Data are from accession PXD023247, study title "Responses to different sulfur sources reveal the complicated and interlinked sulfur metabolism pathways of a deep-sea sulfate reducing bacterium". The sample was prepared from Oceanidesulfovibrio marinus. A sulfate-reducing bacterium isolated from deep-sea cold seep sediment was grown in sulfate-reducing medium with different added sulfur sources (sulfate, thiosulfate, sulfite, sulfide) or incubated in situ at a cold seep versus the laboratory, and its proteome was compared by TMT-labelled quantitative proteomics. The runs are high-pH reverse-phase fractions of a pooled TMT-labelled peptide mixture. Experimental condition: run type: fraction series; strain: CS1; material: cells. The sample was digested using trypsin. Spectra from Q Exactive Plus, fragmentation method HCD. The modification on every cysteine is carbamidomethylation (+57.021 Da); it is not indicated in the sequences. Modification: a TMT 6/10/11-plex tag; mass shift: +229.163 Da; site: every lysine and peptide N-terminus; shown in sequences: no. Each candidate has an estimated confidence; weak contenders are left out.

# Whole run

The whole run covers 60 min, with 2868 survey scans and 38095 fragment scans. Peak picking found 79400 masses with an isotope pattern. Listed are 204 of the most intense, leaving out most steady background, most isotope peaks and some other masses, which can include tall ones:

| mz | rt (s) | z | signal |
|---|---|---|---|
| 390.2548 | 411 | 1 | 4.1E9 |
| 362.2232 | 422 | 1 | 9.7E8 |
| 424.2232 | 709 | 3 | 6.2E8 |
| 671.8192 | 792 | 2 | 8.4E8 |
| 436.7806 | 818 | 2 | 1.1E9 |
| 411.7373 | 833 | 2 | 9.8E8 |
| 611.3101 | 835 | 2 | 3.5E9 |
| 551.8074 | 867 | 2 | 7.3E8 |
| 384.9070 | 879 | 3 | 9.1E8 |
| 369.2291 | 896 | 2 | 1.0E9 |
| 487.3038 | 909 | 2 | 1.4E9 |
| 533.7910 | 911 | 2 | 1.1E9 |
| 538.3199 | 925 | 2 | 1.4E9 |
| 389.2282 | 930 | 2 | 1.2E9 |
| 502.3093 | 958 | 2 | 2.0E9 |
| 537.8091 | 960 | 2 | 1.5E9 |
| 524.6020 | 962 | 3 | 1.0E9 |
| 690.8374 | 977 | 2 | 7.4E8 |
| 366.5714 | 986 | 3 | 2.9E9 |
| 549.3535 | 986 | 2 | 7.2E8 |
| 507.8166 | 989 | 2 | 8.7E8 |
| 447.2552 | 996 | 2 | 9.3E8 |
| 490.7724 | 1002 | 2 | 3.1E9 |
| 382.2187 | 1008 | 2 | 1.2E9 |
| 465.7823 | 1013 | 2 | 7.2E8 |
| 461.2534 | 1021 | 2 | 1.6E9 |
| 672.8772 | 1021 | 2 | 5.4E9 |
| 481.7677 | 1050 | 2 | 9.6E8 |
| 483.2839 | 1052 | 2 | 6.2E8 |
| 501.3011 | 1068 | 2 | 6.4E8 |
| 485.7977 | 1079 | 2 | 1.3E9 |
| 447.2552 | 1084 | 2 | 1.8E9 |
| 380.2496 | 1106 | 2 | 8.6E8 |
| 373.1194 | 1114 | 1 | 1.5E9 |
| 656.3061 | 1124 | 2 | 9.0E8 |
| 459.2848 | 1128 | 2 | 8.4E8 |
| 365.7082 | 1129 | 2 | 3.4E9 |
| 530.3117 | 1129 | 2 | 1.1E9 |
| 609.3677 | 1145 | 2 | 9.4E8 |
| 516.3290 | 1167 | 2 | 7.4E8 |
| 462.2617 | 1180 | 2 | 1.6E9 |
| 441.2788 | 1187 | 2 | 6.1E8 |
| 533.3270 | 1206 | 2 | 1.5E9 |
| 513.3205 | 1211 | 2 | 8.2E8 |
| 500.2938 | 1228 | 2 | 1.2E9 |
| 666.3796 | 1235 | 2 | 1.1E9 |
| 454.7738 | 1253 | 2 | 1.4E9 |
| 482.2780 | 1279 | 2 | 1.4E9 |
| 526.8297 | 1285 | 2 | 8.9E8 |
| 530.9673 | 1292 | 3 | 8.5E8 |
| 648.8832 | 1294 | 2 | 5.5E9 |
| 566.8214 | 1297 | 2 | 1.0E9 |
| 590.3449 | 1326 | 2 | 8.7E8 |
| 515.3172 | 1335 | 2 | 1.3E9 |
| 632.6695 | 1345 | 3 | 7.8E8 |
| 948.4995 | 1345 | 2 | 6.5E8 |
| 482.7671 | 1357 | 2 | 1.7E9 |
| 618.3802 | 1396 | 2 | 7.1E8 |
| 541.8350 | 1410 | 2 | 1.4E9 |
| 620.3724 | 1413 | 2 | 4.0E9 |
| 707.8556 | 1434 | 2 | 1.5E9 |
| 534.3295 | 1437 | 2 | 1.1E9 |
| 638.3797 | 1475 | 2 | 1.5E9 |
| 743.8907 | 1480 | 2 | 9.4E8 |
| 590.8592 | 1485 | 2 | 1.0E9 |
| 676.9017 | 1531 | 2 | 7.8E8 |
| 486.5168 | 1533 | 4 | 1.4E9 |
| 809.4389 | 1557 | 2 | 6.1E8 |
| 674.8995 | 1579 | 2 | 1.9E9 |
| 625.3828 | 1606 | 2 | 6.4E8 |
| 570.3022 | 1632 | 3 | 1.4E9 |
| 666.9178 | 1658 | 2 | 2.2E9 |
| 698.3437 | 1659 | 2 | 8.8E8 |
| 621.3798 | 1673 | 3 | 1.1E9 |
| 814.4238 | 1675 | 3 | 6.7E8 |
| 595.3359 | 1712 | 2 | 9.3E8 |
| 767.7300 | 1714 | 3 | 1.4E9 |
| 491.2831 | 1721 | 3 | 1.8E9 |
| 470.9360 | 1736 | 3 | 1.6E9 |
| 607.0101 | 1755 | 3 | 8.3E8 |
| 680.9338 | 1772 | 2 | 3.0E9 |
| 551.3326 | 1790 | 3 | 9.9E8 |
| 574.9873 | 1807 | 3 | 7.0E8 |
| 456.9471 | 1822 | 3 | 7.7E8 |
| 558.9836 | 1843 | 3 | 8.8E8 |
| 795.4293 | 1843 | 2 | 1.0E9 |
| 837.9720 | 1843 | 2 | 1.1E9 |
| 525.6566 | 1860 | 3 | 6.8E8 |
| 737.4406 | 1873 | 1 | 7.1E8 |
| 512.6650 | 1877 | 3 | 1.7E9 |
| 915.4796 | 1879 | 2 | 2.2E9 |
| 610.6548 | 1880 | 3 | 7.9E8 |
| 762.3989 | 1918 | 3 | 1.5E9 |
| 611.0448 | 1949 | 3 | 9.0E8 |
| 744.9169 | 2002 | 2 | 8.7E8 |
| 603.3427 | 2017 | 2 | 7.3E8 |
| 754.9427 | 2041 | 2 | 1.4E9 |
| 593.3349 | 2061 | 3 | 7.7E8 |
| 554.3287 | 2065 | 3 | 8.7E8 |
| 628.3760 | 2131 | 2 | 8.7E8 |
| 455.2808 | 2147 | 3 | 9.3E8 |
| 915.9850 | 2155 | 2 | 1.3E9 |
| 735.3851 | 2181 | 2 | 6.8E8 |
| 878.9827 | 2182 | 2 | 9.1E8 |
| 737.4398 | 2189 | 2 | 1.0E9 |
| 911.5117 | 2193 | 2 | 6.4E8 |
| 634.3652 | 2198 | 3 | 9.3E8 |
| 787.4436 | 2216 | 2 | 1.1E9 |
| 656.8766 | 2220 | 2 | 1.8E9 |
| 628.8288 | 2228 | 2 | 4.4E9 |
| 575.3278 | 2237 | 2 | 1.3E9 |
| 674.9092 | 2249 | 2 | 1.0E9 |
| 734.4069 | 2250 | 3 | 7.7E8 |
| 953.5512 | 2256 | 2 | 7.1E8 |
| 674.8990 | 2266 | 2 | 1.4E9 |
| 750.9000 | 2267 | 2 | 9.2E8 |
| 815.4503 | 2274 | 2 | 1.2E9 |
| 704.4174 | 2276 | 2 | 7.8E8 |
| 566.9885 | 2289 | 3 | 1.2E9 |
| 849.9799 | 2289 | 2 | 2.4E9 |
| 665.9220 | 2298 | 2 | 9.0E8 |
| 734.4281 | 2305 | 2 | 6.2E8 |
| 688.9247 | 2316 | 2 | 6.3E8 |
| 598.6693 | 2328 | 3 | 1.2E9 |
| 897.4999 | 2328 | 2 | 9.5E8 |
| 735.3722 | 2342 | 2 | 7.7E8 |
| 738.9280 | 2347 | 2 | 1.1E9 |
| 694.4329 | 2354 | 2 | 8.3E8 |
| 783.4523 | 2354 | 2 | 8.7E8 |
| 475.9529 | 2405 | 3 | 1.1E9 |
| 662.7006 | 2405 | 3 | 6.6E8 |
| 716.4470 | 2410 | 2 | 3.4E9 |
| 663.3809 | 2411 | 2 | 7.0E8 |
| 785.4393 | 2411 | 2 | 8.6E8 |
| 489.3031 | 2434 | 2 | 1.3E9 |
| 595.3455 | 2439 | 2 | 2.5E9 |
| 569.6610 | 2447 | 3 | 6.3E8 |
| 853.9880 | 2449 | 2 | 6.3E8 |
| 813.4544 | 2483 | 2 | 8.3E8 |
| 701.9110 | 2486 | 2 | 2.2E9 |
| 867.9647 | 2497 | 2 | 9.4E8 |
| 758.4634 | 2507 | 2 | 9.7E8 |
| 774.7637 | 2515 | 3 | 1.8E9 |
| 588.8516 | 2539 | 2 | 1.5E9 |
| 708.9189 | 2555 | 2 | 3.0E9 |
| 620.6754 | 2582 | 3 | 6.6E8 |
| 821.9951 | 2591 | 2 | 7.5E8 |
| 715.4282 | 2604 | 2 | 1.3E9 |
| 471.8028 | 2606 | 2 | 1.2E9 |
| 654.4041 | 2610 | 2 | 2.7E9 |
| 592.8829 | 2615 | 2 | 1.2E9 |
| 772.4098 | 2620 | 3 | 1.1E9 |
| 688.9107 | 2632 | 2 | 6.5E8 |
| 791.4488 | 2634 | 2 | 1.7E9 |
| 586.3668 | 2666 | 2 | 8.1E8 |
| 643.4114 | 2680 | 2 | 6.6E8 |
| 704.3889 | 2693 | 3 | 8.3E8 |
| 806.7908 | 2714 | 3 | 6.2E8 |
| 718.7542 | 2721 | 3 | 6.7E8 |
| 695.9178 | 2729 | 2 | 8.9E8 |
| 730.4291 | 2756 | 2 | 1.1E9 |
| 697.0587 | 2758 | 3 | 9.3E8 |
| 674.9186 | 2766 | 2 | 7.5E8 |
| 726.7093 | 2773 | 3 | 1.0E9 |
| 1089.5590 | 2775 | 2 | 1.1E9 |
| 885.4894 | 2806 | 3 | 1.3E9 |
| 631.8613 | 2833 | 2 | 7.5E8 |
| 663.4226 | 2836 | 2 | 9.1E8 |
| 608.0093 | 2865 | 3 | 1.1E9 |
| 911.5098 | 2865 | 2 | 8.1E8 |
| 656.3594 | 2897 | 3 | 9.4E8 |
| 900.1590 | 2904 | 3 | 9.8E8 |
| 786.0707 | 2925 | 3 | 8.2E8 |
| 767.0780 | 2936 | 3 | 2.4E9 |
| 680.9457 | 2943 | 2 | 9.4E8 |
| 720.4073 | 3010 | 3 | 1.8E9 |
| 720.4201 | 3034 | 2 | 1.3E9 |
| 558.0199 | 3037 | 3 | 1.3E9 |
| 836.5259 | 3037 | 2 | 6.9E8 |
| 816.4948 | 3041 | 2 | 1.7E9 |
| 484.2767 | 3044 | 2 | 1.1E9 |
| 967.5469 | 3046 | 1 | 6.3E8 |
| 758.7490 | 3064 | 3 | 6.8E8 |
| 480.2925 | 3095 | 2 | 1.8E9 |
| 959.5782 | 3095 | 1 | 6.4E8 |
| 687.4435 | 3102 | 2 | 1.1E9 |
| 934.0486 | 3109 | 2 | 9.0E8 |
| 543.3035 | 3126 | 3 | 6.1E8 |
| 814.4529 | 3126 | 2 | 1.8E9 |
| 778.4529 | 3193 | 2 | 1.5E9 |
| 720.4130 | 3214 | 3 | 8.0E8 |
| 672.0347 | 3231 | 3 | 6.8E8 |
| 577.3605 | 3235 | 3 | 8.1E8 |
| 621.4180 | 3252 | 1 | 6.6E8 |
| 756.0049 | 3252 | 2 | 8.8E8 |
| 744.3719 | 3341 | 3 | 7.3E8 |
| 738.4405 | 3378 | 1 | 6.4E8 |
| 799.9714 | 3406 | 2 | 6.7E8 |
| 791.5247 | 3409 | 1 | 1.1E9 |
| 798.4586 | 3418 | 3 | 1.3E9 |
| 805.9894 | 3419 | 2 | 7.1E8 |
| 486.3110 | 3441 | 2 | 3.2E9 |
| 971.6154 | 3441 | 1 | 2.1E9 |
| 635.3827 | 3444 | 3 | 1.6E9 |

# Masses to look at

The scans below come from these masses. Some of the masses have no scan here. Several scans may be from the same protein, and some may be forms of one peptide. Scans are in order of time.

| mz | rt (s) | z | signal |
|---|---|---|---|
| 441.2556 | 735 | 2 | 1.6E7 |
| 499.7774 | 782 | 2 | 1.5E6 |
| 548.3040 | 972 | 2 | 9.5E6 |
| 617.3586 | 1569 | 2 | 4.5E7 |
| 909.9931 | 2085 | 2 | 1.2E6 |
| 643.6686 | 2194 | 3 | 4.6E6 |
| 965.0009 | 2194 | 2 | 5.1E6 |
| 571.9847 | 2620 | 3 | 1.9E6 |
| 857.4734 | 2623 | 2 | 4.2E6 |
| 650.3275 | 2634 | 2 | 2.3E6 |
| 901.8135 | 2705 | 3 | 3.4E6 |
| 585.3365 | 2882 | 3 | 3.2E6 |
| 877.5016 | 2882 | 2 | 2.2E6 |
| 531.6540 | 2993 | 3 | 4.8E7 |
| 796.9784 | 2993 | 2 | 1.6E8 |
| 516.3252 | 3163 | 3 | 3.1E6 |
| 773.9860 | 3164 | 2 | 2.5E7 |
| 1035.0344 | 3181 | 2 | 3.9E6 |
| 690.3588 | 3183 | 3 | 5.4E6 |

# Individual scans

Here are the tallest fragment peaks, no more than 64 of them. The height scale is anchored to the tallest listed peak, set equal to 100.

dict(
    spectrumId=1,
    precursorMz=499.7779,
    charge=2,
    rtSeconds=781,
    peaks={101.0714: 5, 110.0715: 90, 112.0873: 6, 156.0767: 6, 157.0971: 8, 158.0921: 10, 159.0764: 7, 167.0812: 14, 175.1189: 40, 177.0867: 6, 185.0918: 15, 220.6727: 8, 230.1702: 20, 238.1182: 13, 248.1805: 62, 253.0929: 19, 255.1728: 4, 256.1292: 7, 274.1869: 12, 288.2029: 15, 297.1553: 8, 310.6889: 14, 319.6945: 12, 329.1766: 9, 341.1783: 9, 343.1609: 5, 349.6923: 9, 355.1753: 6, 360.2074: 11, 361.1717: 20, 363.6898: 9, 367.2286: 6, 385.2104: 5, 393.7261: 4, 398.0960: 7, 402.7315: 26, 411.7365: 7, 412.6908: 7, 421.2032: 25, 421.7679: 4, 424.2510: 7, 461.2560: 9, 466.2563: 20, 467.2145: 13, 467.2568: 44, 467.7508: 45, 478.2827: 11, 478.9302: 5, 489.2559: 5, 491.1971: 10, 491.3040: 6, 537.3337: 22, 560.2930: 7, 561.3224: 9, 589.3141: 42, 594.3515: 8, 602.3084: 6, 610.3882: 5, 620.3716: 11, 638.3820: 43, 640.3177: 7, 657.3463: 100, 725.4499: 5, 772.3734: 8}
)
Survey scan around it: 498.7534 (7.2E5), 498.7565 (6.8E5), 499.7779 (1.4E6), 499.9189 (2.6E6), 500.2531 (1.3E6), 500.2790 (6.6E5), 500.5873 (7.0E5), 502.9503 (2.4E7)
Possible sequences:
* HGLTPSAS, probability 0.95
Protein: Sigma-54-dependent Fis family transcriptional regulator (DQK91_17875, A0A6P1ZBT4)
Interpreted peaks: 110.07 imm(H), 638.38 b4, 402.73 b6-H2O++, 537.33 b3, 230.17 cleaved tag, 361.17 y4, 310.69 b4-H2O++, 238.12 PSA-H2O internal, 319.69 b4++, 620.37 b4-H2O, 424.25 b2, 159.08 y2-H2O, 256.13 PSA internal, 411.74 b6++, 177.09 y2, 367.23 b1, 343.16 y4-H2O, 610.39 a4

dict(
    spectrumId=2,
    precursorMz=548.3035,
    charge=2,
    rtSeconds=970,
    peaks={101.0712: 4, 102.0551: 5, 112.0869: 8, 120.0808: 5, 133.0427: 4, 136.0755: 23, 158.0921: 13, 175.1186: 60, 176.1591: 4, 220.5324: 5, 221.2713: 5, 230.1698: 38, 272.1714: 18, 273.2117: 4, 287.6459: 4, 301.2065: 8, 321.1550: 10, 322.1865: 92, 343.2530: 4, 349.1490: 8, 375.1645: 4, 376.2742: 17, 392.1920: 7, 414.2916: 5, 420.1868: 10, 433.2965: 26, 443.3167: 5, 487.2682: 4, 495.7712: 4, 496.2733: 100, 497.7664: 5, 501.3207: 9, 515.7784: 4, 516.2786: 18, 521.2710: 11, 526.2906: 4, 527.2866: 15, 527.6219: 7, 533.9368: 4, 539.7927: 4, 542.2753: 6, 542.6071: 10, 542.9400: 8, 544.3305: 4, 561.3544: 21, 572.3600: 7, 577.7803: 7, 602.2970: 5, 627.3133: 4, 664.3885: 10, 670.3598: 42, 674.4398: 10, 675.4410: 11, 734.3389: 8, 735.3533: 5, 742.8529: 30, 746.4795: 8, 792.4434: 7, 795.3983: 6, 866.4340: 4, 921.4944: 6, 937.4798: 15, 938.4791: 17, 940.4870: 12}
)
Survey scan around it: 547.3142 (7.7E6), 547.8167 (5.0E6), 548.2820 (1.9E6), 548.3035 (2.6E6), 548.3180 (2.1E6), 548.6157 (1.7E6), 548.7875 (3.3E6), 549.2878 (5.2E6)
Possible sequences:
* ALSYQER, probability 0.99
Protein: Sigma-54-dependent Fis family transcriptional regulator (DQK91_17875, A0A6P1ZBT4)
Interpreted peaks: 175.12 y1, 230.17 cleaved tag, 136.08 imm(Y), 158.09 y1-NH3, 664.39 b4, 501.32 b3, 112.09 imm(R-NH3), 301.21 b1, 792.44 b5, 921.49 b6, 795.40 y6, 414.29 b2, 102.06 imm(E), 101.07 imm(Q), 273.21 a1, 539.79 prec-NH3++

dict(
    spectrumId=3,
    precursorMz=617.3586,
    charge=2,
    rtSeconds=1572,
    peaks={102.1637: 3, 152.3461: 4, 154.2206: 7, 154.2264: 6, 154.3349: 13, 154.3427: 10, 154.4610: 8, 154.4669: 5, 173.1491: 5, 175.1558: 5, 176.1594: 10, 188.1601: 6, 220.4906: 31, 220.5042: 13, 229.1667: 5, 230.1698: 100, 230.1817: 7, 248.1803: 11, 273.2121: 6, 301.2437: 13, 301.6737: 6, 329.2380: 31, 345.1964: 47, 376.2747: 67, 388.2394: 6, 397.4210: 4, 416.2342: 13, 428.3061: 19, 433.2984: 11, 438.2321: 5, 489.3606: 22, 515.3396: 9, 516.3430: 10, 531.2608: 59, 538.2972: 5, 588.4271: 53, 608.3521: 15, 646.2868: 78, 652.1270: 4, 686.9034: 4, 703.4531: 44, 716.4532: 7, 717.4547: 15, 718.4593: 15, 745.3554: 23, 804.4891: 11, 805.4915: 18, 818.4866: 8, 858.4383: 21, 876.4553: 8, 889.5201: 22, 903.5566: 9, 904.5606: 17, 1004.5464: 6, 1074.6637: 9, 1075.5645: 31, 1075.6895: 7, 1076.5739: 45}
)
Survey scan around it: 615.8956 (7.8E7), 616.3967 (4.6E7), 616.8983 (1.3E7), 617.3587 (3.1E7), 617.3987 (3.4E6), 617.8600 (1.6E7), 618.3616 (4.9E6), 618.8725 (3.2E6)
Possible sequences: no confident match

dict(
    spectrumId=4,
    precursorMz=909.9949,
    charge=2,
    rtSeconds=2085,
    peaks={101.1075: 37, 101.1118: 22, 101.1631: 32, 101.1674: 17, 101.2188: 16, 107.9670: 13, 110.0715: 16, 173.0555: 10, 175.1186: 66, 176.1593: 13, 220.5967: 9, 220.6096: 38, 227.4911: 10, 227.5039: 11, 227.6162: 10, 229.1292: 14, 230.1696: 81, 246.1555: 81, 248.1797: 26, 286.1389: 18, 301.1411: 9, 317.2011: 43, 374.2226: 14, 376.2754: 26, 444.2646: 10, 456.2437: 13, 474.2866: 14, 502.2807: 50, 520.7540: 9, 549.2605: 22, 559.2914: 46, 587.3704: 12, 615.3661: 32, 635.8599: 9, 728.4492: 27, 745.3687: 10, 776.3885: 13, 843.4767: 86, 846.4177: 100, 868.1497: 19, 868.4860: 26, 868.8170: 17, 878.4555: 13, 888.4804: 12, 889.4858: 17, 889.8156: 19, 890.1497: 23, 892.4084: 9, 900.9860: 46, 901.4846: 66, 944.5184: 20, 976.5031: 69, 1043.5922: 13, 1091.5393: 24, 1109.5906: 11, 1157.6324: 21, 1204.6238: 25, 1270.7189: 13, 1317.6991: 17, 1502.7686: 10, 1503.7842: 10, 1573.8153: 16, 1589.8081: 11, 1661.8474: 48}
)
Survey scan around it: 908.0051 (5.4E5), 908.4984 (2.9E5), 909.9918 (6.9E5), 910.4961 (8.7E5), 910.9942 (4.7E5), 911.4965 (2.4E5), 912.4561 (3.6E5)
Possible sequences:
* SGQILDTVNISSEAR, probability 0.99
Protein: Uncharacterized protein (E8L03_09995, A0ABX6NGH8)
Interpreted peaks: 843.48 b6, 230.17 cleaved tag, 246.16 y2, 976.50 y9, 901.48 prec-NH3++, 175.12 y1, 502.28 b3, 900.99 prec-H2O++, 317.20 b1, 615.37 b4, 728.45 b5, 1204.62 y11, 1091.54 y10, 549.26 y5, 1157.63 b9, 944.52 b7, 1317.70 y12, 1573.82 b13, 474.29 a3, 374.22 b2, 229.13 y2-NH3, 1043.59 b8, 776.39 y7, 1270.72 b10, 587.37 a4, 1503.78 y14 isotope, 1502.77 y14

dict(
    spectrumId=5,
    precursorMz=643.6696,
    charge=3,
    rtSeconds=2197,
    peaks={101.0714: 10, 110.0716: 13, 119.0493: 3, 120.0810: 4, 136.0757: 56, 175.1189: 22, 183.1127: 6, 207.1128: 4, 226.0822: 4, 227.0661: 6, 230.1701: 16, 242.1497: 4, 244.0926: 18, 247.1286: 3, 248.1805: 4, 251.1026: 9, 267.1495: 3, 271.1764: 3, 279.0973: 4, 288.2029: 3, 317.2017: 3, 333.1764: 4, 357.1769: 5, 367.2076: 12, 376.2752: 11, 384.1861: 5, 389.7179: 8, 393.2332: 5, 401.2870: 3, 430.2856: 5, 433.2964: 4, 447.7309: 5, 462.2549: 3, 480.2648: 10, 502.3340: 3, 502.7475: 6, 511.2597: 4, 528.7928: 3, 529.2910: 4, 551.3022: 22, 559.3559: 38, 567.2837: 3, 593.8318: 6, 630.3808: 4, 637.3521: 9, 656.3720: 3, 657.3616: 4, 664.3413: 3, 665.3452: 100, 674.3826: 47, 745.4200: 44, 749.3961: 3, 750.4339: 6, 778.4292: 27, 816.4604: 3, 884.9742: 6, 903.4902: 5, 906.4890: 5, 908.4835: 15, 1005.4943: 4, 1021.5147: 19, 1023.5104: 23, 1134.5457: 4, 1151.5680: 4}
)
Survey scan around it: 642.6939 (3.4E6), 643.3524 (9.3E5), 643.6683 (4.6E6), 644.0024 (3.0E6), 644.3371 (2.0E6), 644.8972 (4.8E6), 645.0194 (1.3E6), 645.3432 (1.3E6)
Possible sequences:
* YSANIQDYAN[+0.9840]GTLIR, probability 0.99
Protein: Uncharacterized protein (E8L03_09995, A0ABX6NGH8)
Interpreted peaks: 665.35 b4, 136.08 imm(Y), 674.38 y6, 745.42 y7, 559.36 y5, 778.43 b5, 1023.51 y9, 551.30 b3, 175.12 y1, 1021.51 b7, 244.09 QD internal, 230.17 cleaved tag, 908.48 y8, 101.07 imm(Q), 480.26 b2, 637.35 a4, 251.10 DY-CO internal, 750.43 a5, 393.23 b1, 357.18 IQD internal, 906.49 b6, 242.15 IQ internal, 1134.55 y10-NH3, 1151.57 y10, 657.36 y6-NH3, 279.10 DY internal, 1005.49 y9-H2O, 288.20 y2, 656.37 y6-H2O, 567.28 y10-H2O++, 502.33 y4, 401.29 y3, 271.18 y2-NH3, 462.25 b2-H2O

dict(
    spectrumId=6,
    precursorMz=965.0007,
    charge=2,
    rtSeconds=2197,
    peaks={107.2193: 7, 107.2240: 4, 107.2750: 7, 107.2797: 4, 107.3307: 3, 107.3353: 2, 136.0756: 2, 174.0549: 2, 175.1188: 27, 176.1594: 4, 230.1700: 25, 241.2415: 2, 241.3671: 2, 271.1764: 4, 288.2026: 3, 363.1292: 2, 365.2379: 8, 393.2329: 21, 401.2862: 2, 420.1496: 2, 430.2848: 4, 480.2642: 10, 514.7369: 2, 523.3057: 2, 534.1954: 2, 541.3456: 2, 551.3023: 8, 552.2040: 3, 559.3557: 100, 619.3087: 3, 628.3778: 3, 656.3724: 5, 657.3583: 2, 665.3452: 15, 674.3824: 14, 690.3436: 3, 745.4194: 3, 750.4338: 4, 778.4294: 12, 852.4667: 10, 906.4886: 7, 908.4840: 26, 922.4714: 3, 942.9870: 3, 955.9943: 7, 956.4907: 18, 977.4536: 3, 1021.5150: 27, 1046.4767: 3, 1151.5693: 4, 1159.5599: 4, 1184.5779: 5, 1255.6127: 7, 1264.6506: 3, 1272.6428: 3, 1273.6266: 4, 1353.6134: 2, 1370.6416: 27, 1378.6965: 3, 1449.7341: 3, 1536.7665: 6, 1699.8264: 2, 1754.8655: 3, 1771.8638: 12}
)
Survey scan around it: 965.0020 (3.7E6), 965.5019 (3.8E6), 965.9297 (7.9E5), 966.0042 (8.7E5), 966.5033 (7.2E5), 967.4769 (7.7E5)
The same neutral mass as scan 5, at another charge and at about the same time. Shared peaks include that scan's y1, y2, y3, y5, y6, y7, y8 and y10.
Possible sequences:
* YSANIQDYAN[+0.9840]GTLIR, probability 0.99
Protein: Uncharacterized protein (E8L03_09995, A0ABX6NGH8)
Interpreted peaks: 559.36 y5, 175.12 y1, 1370.64 b10, 1021.52 b7, 908.48 y8, 230.17 cleaved tag, 393.23 b1, 956.49 prec-NH3++, 665.35 b4, 674.38 y6, 778.43 b5, 480.26 b2, 365.24 a1, 551.30 b3, 906.49 b6, 1255.61 b9, 955.99 prec-H2O++, 1536.77 y14, 656.37 y6-H2O, 1184.58 b8, 1151.57 y10, 750.43 a5, 271.18 y2-NH3, 1378.70 y12, 288.20 y2, 745.42 y7, 1449.73 y13, 1264.65 y11, 1754.87 b14, 523.31 a3, 136.08 imm(Y), 541.35 y5-H2O, 401.29 y3, 657.36 y6-NH3, 1353.61 b10-NH3

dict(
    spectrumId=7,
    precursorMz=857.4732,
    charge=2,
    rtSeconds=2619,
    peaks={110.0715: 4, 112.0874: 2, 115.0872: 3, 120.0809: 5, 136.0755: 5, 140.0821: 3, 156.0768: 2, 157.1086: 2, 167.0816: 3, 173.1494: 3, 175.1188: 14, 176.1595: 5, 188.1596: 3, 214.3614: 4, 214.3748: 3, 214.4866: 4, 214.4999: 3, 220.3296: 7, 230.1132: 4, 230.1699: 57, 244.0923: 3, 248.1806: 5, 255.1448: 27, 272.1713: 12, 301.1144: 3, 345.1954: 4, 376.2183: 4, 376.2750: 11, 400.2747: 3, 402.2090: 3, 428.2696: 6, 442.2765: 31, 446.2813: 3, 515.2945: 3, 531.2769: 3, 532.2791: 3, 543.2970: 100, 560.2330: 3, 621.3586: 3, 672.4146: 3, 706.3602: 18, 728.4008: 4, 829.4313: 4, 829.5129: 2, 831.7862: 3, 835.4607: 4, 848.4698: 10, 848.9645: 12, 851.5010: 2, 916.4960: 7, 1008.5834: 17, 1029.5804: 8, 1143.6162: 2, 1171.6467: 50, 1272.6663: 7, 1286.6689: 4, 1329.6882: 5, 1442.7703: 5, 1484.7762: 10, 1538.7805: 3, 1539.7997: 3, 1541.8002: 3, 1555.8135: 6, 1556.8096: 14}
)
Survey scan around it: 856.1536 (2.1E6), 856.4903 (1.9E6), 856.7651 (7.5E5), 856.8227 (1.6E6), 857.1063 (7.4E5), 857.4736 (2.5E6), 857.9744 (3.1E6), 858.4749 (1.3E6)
Possible sequences:
* PTDYPLLNEGLPR, probability 0.99
Protein: Molybdopterin oxidoreductase (DQK91_01700, A0A6P1ZL42)
Interpreted peaks: 543.30 b3, 230.17 cleaved tag, 1171.65 y10, 442.28 y4, 255.14 y2-NH3, 706.36 b4, 1008.58 y9, 175.12 y1, 272.17 y2, 848.96 prec-NH3++, 848.47 prec-H2O++, 1029.58 b7, 916.50 b6, 1272.67 b9, 428.27 b2, 1442.77 b11, 136.08 imm(Y), 1329.69 b10, 1286.67 y11, 244.09 NE internal, 400.27 a2, 301.11 NEG internal, 157.11 y1-H2O, 1143.62 b8, 112.09 imm(R-NH3)

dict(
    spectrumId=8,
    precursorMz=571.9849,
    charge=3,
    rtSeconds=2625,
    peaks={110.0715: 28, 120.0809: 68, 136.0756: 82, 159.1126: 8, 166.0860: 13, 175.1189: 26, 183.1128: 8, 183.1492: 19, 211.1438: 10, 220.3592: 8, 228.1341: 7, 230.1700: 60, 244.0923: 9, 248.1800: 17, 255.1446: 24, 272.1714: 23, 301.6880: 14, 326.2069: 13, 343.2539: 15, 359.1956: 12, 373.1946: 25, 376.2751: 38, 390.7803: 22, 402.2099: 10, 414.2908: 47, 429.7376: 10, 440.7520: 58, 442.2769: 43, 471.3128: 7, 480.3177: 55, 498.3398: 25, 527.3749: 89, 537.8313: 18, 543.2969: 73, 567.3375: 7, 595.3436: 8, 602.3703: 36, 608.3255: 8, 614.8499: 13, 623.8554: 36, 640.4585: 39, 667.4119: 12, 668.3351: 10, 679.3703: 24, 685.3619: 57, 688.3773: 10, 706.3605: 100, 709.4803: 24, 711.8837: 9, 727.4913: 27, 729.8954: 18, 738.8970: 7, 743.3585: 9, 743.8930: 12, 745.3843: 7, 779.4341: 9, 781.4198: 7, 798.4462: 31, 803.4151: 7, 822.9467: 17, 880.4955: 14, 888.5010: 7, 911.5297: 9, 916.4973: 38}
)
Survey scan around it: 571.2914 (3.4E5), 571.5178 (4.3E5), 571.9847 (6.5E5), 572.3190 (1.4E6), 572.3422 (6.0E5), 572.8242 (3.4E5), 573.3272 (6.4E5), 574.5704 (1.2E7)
Same neutral mass as scan 7, at another charge and at about the same time. Recurring here: that scan's b3, b4, b6, y1, y2 and y4.
Possible sequences:
* PTDYPLLNEGLPR, probability 0.99
Protein: Molybdopterin oxidoreductase (DQK91_01700, A0A6P1ZL42)
Interpreted peaks: 706.36 b4, 136.08 imm(Y), 543.30 b3, 230.17 cleaved tag, 685.36 y6, 442.28 y4, 916.50 b6, 798.45 y7, 175.12 y1, 255.14 y2-NH3, 272.17 y2, 668.34 y6-NH3, 911.53 y8, 781.42 y7-NH3, 803.42 b5, 888.50 a6

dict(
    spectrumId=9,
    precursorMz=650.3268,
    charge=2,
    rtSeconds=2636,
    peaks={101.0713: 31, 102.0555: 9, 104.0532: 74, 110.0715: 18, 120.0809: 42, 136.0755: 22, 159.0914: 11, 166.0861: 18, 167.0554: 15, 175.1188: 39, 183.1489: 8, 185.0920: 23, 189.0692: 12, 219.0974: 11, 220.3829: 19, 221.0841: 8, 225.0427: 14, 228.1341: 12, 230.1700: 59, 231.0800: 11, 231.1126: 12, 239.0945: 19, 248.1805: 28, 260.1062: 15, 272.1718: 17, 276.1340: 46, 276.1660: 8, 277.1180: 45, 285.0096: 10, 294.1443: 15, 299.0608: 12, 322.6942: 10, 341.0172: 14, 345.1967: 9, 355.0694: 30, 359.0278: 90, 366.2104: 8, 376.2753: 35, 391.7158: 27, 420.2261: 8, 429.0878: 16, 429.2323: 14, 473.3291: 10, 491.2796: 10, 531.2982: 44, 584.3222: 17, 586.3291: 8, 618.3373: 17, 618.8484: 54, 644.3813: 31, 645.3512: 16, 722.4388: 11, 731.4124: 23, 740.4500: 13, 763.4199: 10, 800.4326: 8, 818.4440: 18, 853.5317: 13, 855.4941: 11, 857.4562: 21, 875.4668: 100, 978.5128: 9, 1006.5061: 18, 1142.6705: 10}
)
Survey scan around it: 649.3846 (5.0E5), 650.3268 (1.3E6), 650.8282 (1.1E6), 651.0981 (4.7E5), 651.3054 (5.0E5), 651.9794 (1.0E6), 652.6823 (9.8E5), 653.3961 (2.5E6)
Possible sequences:
* VSDLSSGMQF, probability 0.99
Protein: Uncharacterized protein (E8L03_09995, A0ABX6NGH8)
Interpreted peaks: 875.47 b7, 104.05 imm(M), 230.17 cleaved tag, 276.13 y2-H2O, 277.12 y2-NH3, 531.30 b3, 120.08 imm(F), 644.38 b4, 101.07 imm(Q), 731.41 b5, 857.46 b7-H2O, 166.09 y1, 1006.51 b8, 818.44 b6, 294.14 y2, 978.51 a8, 800.43 b6-H2O

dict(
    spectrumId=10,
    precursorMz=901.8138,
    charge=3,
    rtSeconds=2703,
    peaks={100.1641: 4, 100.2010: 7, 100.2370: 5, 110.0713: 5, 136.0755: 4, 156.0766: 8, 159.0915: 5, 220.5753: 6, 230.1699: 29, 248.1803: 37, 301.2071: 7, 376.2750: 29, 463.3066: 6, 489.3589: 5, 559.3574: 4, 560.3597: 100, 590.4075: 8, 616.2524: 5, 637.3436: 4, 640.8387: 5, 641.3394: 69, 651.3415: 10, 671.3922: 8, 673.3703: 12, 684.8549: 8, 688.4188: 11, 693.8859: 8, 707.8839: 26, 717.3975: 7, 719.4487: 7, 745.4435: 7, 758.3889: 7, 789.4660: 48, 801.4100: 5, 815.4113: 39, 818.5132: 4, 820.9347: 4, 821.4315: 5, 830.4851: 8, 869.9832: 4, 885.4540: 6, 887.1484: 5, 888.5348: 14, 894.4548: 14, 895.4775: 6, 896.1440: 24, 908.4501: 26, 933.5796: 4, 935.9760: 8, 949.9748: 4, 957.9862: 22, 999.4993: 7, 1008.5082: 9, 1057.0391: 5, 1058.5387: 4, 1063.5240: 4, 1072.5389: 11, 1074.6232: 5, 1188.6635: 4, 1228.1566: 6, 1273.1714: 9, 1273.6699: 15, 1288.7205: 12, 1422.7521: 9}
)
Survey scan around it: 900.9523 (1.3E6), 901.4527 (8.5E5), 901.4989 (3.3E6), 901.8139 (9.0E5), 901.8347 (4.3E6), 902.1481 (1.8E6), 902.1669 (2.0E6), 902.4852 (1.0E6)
Possible sequences: none found

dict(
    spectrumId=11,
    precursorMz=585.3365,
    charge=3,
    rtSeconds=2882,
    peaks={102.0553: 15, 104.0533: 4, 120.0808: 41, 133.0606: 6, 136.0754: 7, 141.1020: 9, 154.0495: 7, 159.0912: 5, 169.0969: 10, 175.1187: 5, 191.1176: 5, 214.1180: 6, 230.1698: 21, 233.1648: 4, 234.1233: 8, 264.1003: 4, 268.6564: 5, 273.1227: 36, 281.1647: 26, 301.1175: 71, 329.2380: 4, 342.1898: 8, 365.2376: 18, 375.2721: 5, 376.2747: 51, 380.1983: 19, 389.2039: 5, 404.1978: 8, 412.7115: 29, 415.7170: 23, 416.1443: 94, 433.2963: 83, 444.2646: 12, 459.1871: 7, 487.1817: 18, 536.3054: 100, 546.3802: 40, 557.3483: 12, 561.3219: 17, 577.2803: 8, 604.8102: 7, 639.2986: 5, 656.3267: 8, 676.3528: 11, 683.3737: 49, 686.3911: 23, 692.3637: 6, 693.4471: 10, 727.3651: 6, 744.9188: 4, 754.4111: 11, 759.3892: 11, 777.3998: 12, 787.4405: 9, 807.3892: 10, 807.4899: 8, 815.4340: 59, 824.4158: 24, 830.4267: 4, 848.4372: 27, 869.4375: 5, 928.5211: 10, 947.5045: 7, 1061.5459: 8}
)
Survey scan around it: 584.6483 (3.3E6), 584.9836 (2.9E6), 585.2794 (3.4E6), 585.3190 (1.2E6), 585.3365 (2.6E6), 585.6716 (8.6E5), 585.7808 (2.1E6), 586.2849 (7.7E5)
Possible sequences:
* TDMVTAVNFIGK, probability 0.99
Protein: Basal-body rod modification protein FlgD (DQK91_02070, A0A6P1ZQ83)
Interpreted peaks: 433.30 y2, 376.27 y1, 120.08 imm(F), 546.38 y3, 848.44 b6, 230.17 cleaved tag, 777.40 b5, 676.35 b4, 759.39 b5-H2O, 693.45 y4, 807.49 y5, 1061.55 b8, 577.28 b3, 947.50 b7, 104.05 imm(M), 830.43 b6-H2O

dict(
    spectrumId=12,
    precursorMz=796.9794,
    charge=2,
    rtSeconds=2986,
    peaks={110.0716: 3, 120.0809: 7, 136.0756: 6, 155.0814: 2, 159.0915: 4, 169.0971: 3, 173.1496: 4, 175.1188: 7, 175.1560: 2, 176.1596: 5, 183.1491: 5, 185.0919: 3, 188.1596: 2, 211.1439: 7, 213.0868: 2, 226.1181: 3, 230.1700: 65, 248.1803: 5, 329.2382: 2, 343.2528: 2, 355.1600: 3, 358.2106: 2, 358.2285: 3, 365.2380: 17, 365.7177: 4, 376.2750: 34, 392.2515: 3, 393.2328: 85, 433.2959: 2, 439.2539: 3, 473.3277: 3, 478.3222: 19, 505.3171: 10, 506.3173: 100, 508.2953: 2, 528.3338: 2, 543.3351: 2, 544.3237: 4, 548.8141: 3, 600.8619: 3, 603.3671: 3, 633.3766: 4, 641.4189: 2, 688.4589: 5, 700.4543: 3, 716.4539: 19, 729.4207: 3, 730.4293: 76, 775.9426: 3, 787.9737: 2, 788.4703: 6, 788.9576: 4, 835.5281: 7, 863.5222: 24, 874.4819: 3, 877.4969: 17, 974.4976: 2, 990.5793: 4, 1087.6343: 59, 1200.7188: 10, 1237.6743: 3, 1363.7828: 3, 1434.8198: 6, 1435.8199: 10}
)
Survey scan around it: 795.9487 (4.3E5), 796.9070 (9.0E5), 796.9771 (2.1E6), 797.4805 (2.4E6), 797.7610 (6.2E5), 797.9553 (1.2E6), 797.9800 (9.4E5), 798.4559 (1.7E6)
Possible sequences:
* YLPLFPQEK, probability 0.99
Protein: Molybdopterin oxidoreductase (DQK91_01700, A0A6P1ZL42)
Interpreted peaks: 506.32 b2, 393.23 b1, 730.43 y4, 230.17 cleaved tag, 1087.63 y7, 376.28 y1, 863.52 b5, 478.32 a2, 716.45 b4, 877.50 y5, 365.24 a1, 505.32 y2, 1200.72 y8, 835.53 a5, 211.14 LP internal, 120.08 imm(F), 136.08 imm(Y), 688.46 a4, 183.15 LP-CO internal, 365.72 y4++, 544.32 y7++, 990.58 y6, 633.38 y3, 603.37 b3, 600.86 y8++, 439.25 y5++, 355.16 PQE internal, 226.12 PQ internal, 787.97 prec-H2O++, 358.21 PLF internal

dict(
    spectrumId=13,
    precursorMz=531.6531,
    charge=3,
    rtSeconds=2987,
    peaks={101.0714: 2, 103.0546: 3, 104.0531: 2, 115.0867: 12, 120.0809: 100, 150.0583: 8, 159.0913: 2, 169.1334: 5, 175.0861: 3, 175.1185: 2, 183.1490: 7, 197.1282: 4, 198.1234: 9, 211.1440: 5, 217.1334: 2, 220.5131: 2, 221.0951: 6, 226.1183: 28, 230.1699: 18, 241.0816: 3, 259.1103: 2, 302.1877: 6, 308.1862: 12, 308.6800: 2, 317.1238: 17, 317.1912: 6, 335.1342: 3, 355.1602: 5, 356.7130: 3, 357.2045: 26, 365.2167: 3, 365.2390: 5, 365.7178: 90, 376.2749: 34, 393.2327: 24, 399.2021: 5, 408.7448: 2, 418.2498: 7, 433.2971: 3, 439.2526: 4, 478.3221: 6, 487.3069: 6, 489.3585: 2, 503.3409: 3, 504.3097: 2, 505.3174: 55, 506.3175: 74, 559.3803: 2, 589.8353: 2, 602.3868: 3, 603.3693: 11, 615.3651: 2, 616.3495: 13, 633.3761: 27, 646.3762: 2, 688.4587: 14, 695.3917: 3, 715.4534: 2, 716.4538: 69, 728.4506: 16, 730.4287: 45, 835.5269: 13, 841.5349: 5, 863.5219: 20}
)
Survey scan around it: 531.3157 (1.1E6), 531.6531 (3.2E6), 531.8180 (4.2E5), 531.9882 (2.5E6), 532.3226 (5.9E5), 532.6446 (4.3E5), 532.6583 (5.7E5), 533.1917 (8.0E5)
Same neutral mass as scan 12, in a different charge state and at about the same time. Shared peaks include scan 12's b4, b5, y1, y2, y3, y4, y4++ and y5++.
Possible sequences:
* YLPLFPQEK, probability 0.99
Protein: Molybdopterin oxidoreductase (DQK91_01700, A0A6P1ZL42)
Interpreted peaks: 120.08 imm(F), 365.72 y4++, 506.32 b2, 716.45 b4, 505.32 y2, 730.43 y4, 376.27 y1, 226.12 PQ internal, 633.38 y3, 357.20 y4-NH3++, 393.23 b1, 863.52 b5, 230.17 cleaved tag, 688.46 a4, 616.35 y3-NH3, 835.53 a5, 308.19 y3-H2O++, 603.37 b3, 198.12 PQ-CO internal, 183.15 LP-CO internal, 487.31 y2-H2O, 317.19 y3++, 478.32 a2, 355.16 PQE internal, 211.14 LP internal, 365.24 a1, 439.25 y5++, 356.71 y4-H2O++, 615.37 y3-H2O, 101.07 imm(Q), 308.68 y3-NH3++

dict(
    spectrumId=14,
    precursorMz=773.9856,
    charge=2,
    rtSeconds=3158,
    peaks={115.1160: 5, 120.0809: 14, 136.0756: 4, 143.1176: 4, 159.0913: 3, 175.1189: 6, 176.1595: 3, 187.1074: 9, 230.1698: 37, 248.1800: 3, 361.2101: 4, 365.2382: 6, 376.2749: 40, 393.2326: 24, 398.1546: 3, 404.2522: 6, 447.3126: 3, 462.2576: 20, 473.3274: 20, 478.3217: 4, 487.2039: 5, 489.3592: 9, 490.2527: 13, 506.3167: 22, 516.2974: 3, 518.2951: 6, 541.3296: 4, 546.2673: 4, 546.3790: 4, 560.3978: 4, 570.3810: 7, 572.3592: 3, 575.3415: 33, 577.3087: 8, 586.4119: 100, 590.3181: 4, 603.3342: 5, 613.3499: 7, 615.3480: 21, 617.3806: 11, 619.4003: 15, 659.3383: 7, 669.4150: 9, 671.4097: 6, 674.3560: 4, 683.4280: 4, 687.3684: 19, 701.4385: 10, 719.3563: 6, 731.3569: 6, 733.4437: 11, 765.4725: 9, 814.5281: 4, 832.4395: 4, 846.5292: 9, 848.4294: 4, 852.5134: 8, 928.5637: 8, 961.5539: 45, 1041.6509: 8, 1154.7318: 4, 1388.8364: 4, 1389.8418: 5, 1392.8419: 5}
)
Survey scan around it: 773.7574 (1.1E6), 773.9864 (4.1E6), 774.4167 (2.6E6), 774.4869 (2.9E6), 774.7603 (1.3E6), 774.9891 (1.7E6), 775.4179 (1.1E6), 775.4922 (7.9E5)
Possible sequences:
* YILNIDPLK, probability 0.99
Protein: Molybdopterin oxidoreductase (DQK91_01700, A0A6P1ZL42)
Interpreted peaks: 586.41 y3, 961.55 b6, 376.27 y1, 230.17 cleaved tag, 393.23 b1, 506.32 b2, 619.40 b3, 733.44 b4, 701.44 y4, 489.36 y2, 765.47 prec-NH3++, 846.53 b5, 1041.65 y7, 928.56 y6, 365.24 a1, 814.53 y5, 478.32 a2, 1154.73 y8, 136.08 imm(Y), 683.43 y4-H2O

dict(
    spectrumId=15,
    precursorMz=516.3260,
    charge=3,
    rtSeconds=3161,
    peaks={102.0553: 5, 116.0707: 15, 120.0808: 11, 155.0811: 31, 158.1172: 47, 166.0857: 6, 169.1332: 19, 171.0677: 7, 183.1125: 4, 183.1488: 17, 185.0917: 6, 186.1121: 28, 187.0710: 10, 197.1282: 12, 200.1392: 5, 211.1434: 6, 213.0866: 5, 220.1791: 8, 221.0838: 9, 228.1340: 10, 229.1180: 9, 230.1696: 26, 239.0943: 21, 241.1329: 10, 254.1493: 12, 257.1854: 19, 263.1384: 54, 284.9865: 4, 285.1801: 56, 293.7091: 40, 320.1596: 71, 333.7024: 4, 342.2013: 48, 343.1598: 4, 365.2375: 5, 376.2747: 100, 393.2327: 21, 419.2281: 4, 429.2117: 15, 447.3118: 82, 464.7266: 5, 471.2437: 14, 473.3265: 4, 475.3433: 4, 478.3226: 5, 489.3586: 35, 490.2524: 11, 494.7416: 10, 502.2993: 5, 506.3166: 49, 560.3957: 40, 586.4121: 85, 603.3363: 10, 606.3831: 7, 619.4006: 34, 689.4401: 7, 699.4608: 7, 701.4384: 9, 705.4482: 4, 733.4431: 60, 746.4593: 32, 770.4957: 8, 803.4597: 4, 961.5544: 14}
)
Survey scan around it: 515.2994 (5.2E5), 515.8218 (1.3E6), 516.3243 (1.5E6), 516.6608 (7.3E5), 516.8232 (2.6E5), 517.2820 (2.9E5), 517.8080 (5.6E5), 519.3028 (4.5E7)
The same neutral mass as scan 14, in a different charge state and at about the same time. Shared peaks include scan 14's b2, b3, b4, b6, y1, y2, y3 and y4.
Possible sequences:
* YILNIDPLK, probability 0.99
Protein: Molybdopterin oxidoreductase (DQK91_01700, A0A6P1ZL42)
Interpreted peaks: 376.27 y1, 586.41 y3, 733.44 b4, 506.32 b2, 293.71 y3++, 489.36 y2, 619.40 b3, 230.17 cleaved tag, 393.23 b1, 961.55 b6, 701.44 y4, 478.32 a2, 365.24 a1, 343.16 NID internal, 705.45 a4

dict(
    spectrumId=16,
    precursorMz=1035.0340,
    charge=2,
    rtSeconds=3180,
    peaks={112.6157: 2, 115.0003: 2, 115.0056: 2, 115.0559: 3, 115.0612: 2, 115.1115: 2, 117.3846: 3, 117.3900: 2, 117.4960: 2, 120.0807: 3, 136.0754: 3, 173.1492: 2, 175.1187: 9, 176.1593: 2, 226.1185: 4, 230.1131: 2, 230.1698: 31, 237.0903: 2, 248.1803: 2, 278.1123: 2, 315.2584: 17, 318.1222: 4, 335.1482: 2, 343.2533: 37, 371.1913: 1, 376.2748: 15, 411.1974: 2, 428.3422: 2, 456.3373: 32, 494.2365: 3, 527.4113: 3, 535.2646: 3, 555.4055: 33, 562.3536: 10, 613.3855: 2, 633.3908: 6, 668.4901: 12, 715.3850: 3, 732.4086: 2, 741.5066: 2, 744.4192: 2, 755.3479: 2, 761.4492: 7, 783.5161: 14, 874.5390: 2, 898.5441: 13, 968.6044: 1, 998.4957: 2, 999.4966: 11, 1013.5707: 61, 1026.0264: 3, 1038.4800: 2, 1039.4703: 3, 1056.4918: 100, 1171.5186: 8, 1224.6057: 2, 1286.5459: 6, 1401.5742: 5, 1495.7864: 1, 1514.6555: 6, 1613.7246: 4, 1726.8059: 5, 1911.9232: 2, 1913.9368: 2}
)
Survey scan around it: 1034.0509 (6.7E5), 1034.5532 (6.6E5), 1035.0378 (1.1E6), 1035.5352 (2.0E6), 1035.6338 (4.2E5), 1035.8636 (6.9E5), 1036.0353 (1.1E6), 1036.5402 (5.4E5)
Possible sequences:
* ILVIDDDPGFGYSLCR, probability 0.99
Protein: Sigma-54-dependent Fis family transcriptional regulator (DQK91_17875, A0A6P1ZBT4)
Interpreted peaks: 1056.49 y9, 1013.57 b7, 343.25 b1, 555.41 b3, 456.34 b2, 230.17 cleaved tag, 315.26 a1, 783.52 b5, 898.54 b6, 668.49 b4, 175.12 y1, 1171.52 y10, 1514.66 y13, 1286.55 y11, 1726.81 y15, 1401.57 y12, 1613.72 y14, 318.12 y2-NH3, 1026.03 prec-H2O++, 136.08 imm(Y), 1039.47 y9-NH3, 120.08 imm(F), 527.41 a3, 535.26 y4, 755.35 y6, 428.34 a2, 1038.48 y9-H2O, 335.15 y2

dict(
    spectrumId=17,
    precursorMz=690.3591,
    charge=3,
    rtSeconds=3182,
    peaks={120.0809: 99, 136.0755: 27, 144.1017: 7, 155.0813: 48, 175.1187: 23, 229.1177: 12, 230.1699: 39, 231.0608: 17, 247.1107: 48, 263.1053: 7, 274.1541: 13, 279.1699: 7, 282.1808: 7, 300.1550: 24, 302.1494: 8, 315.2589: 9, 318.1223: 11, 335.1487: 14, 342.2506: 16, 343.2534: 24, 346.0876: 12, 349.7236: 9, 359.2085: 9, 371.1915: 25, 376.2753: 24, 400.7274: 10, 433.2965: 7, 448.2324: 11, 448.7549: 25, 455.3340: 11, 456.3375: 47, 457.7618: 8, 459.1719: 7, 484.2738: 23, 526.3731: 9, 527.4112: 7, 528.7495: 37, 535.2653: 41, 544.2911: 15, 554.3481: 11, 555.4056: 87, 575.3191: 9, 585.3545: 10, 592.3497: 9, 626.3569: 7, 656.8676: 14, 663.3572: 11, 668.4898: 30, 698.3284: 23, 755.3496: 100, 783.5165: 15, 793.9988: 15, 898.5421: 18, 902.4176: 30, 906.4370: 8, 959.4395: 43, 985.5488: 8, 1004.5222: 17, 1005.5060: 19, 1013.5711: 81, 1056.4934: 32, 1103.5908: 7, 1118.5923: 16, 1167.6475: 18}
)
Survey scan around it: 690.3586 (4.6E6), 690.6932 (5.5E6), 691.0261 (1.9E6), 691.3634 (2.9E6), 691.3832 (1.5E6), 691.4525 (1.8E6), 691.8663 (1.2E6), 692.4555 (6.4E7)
Same neutral mass as scan 16, in a different charge state and at about the same time. Recurring here: that scan's b5, b6, b7, y1, y2, y4, y6 and y9.
Possible sequences:
* ILVIDDDPGFGYSLCR, probability 0.99
Protein: Sigma-54-dependent Fis family transcriptional regulator (DQK91_17875, A0A6P1ZBT4)
Interpreted peaks: 755.35 y6, 120.08 imm(F), 555.41 b3, 1013.57 b7, 155.08 PG internal, 456.34 b2, 959.44 y8, 535.27 y4, 230.17 cleaved tag, 528.75 y9++, 1056.49 y9, 902.42 y7, 668.49 b4, 136.08 imm(Y), 343.25 b1, 698.33 y5, 175.12 y1, 898.54 b6, 1167.65 b9, 231.06 DD internal, 783.52 b5, 335.15 y2, 346.09 DDD internal, 229.12 ID internal, 318.12 y2-NH3, 448.23 y3, 315.26 a1, 302.15 PGF internal, 527.41 a3, 459.17 IDDD internal

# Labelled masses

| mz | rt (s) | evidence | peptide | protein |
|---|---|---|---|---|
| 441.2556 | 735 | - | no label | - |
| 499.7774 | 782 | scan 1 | HGLTPSAS | Sigma-54-dependent Fis family transcriptional regulator (A0A6P1ZBT4) |
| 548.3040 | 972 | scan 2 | ALSYQER | Sigma-54-dependent Fis family transcriptional regulator (A0A6P1ZBT4) |
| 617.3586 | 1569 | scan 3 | no label | - |
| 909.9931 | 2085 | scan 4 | SGQILDTVNISSEAR | Uncharacterized protein (A0ABX6NGH8) |
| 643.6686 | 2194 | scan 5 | YSANIQDYAN[+0.9840]GTLIR | Uncharacterized protein (A0ABX6NGH8) |
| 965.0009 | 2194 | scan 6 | YSANIQDYAN[+0.9840]GTLIR | Uncharacterized protein (A0ABX6NGH8) |
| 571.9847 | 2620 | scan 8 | PTDYPLLNEGLPR | Molybdopterin oxidoreductase (A0A6P1ZL42) |
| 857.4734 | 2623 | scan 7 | PTDYPLLNEGLPR | Molybdopterin oxidoreductase (A0A6P1ZL42) |
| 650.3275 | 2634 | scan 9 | VSDLSSGMQF | Uncharacterized protein (A0ABX6NGH8) |
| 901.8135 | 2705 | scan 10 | no label | - |
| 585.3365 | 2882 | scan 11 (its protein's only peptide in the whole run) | TDMVTAVNFIGK | Basal-body rod modification protein FlgD (A0A6P1ZQ83) (rests on one peptide) |
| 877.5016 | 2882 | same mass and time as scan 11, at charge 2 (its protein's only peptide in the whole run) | TDMVTAVNFIGK | Basal-body rod modification protein FlgD (A0A6P1ZQ83) (rests on one peptide) |
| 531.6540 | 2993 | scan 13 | YLPLFPQEK | Molybdopterin oxidoreductase (A0A6P1ZL42) |
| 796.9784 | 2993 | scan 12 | YLPLFPQEK | Molybdopterin oxidoreductase (A0A6P1ZL42) |
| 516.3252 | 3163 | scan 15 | YILNIDPLK | Molybdopterin oxidoreductase (A0A6P1ZL42) |
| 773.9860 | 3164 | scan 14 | YILNIDPLK | Molybdopterin oxidoreductase (A0A6P1ZL42) |
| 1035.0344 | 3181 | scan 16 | ILVIDDDPGFGYSLCR | Sigma-54-dependent Fis family transcriptional regulator (A0A6P1ZBT4) |
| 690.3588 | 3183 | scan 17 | ILVIDDDPGFGYSLCR | Sigma-54-dependent Fis family transcriptional regulator (A0A6P1ZBT4) |

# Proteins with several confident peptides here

- Scans 1, 2, 16 and 17: 3 peptides of Sigma-54-dependent Fis family transcriptional regulator (DQK91_17875, A0A6P1ZBT4). These scans cover residues 4-19, 116-122 and 466-473 of its 473 residues.
- Scans 4, 5, 6 and 9: 3 peptides of Uncharacterized protein (E8L03_09995, A0ABX6NGH8). These scans cover residues 39-53, 186-195 and 224-238 of its 568 residues.
- Scans 7, 8, 12, 13, 14 and 15: 3 peptides of Molybdopterin oxidoreductase (DQK91_01700, A0A6P1ZL42). These scans cover residues 6-18, 86-94 and 402-410 of its 414 residues.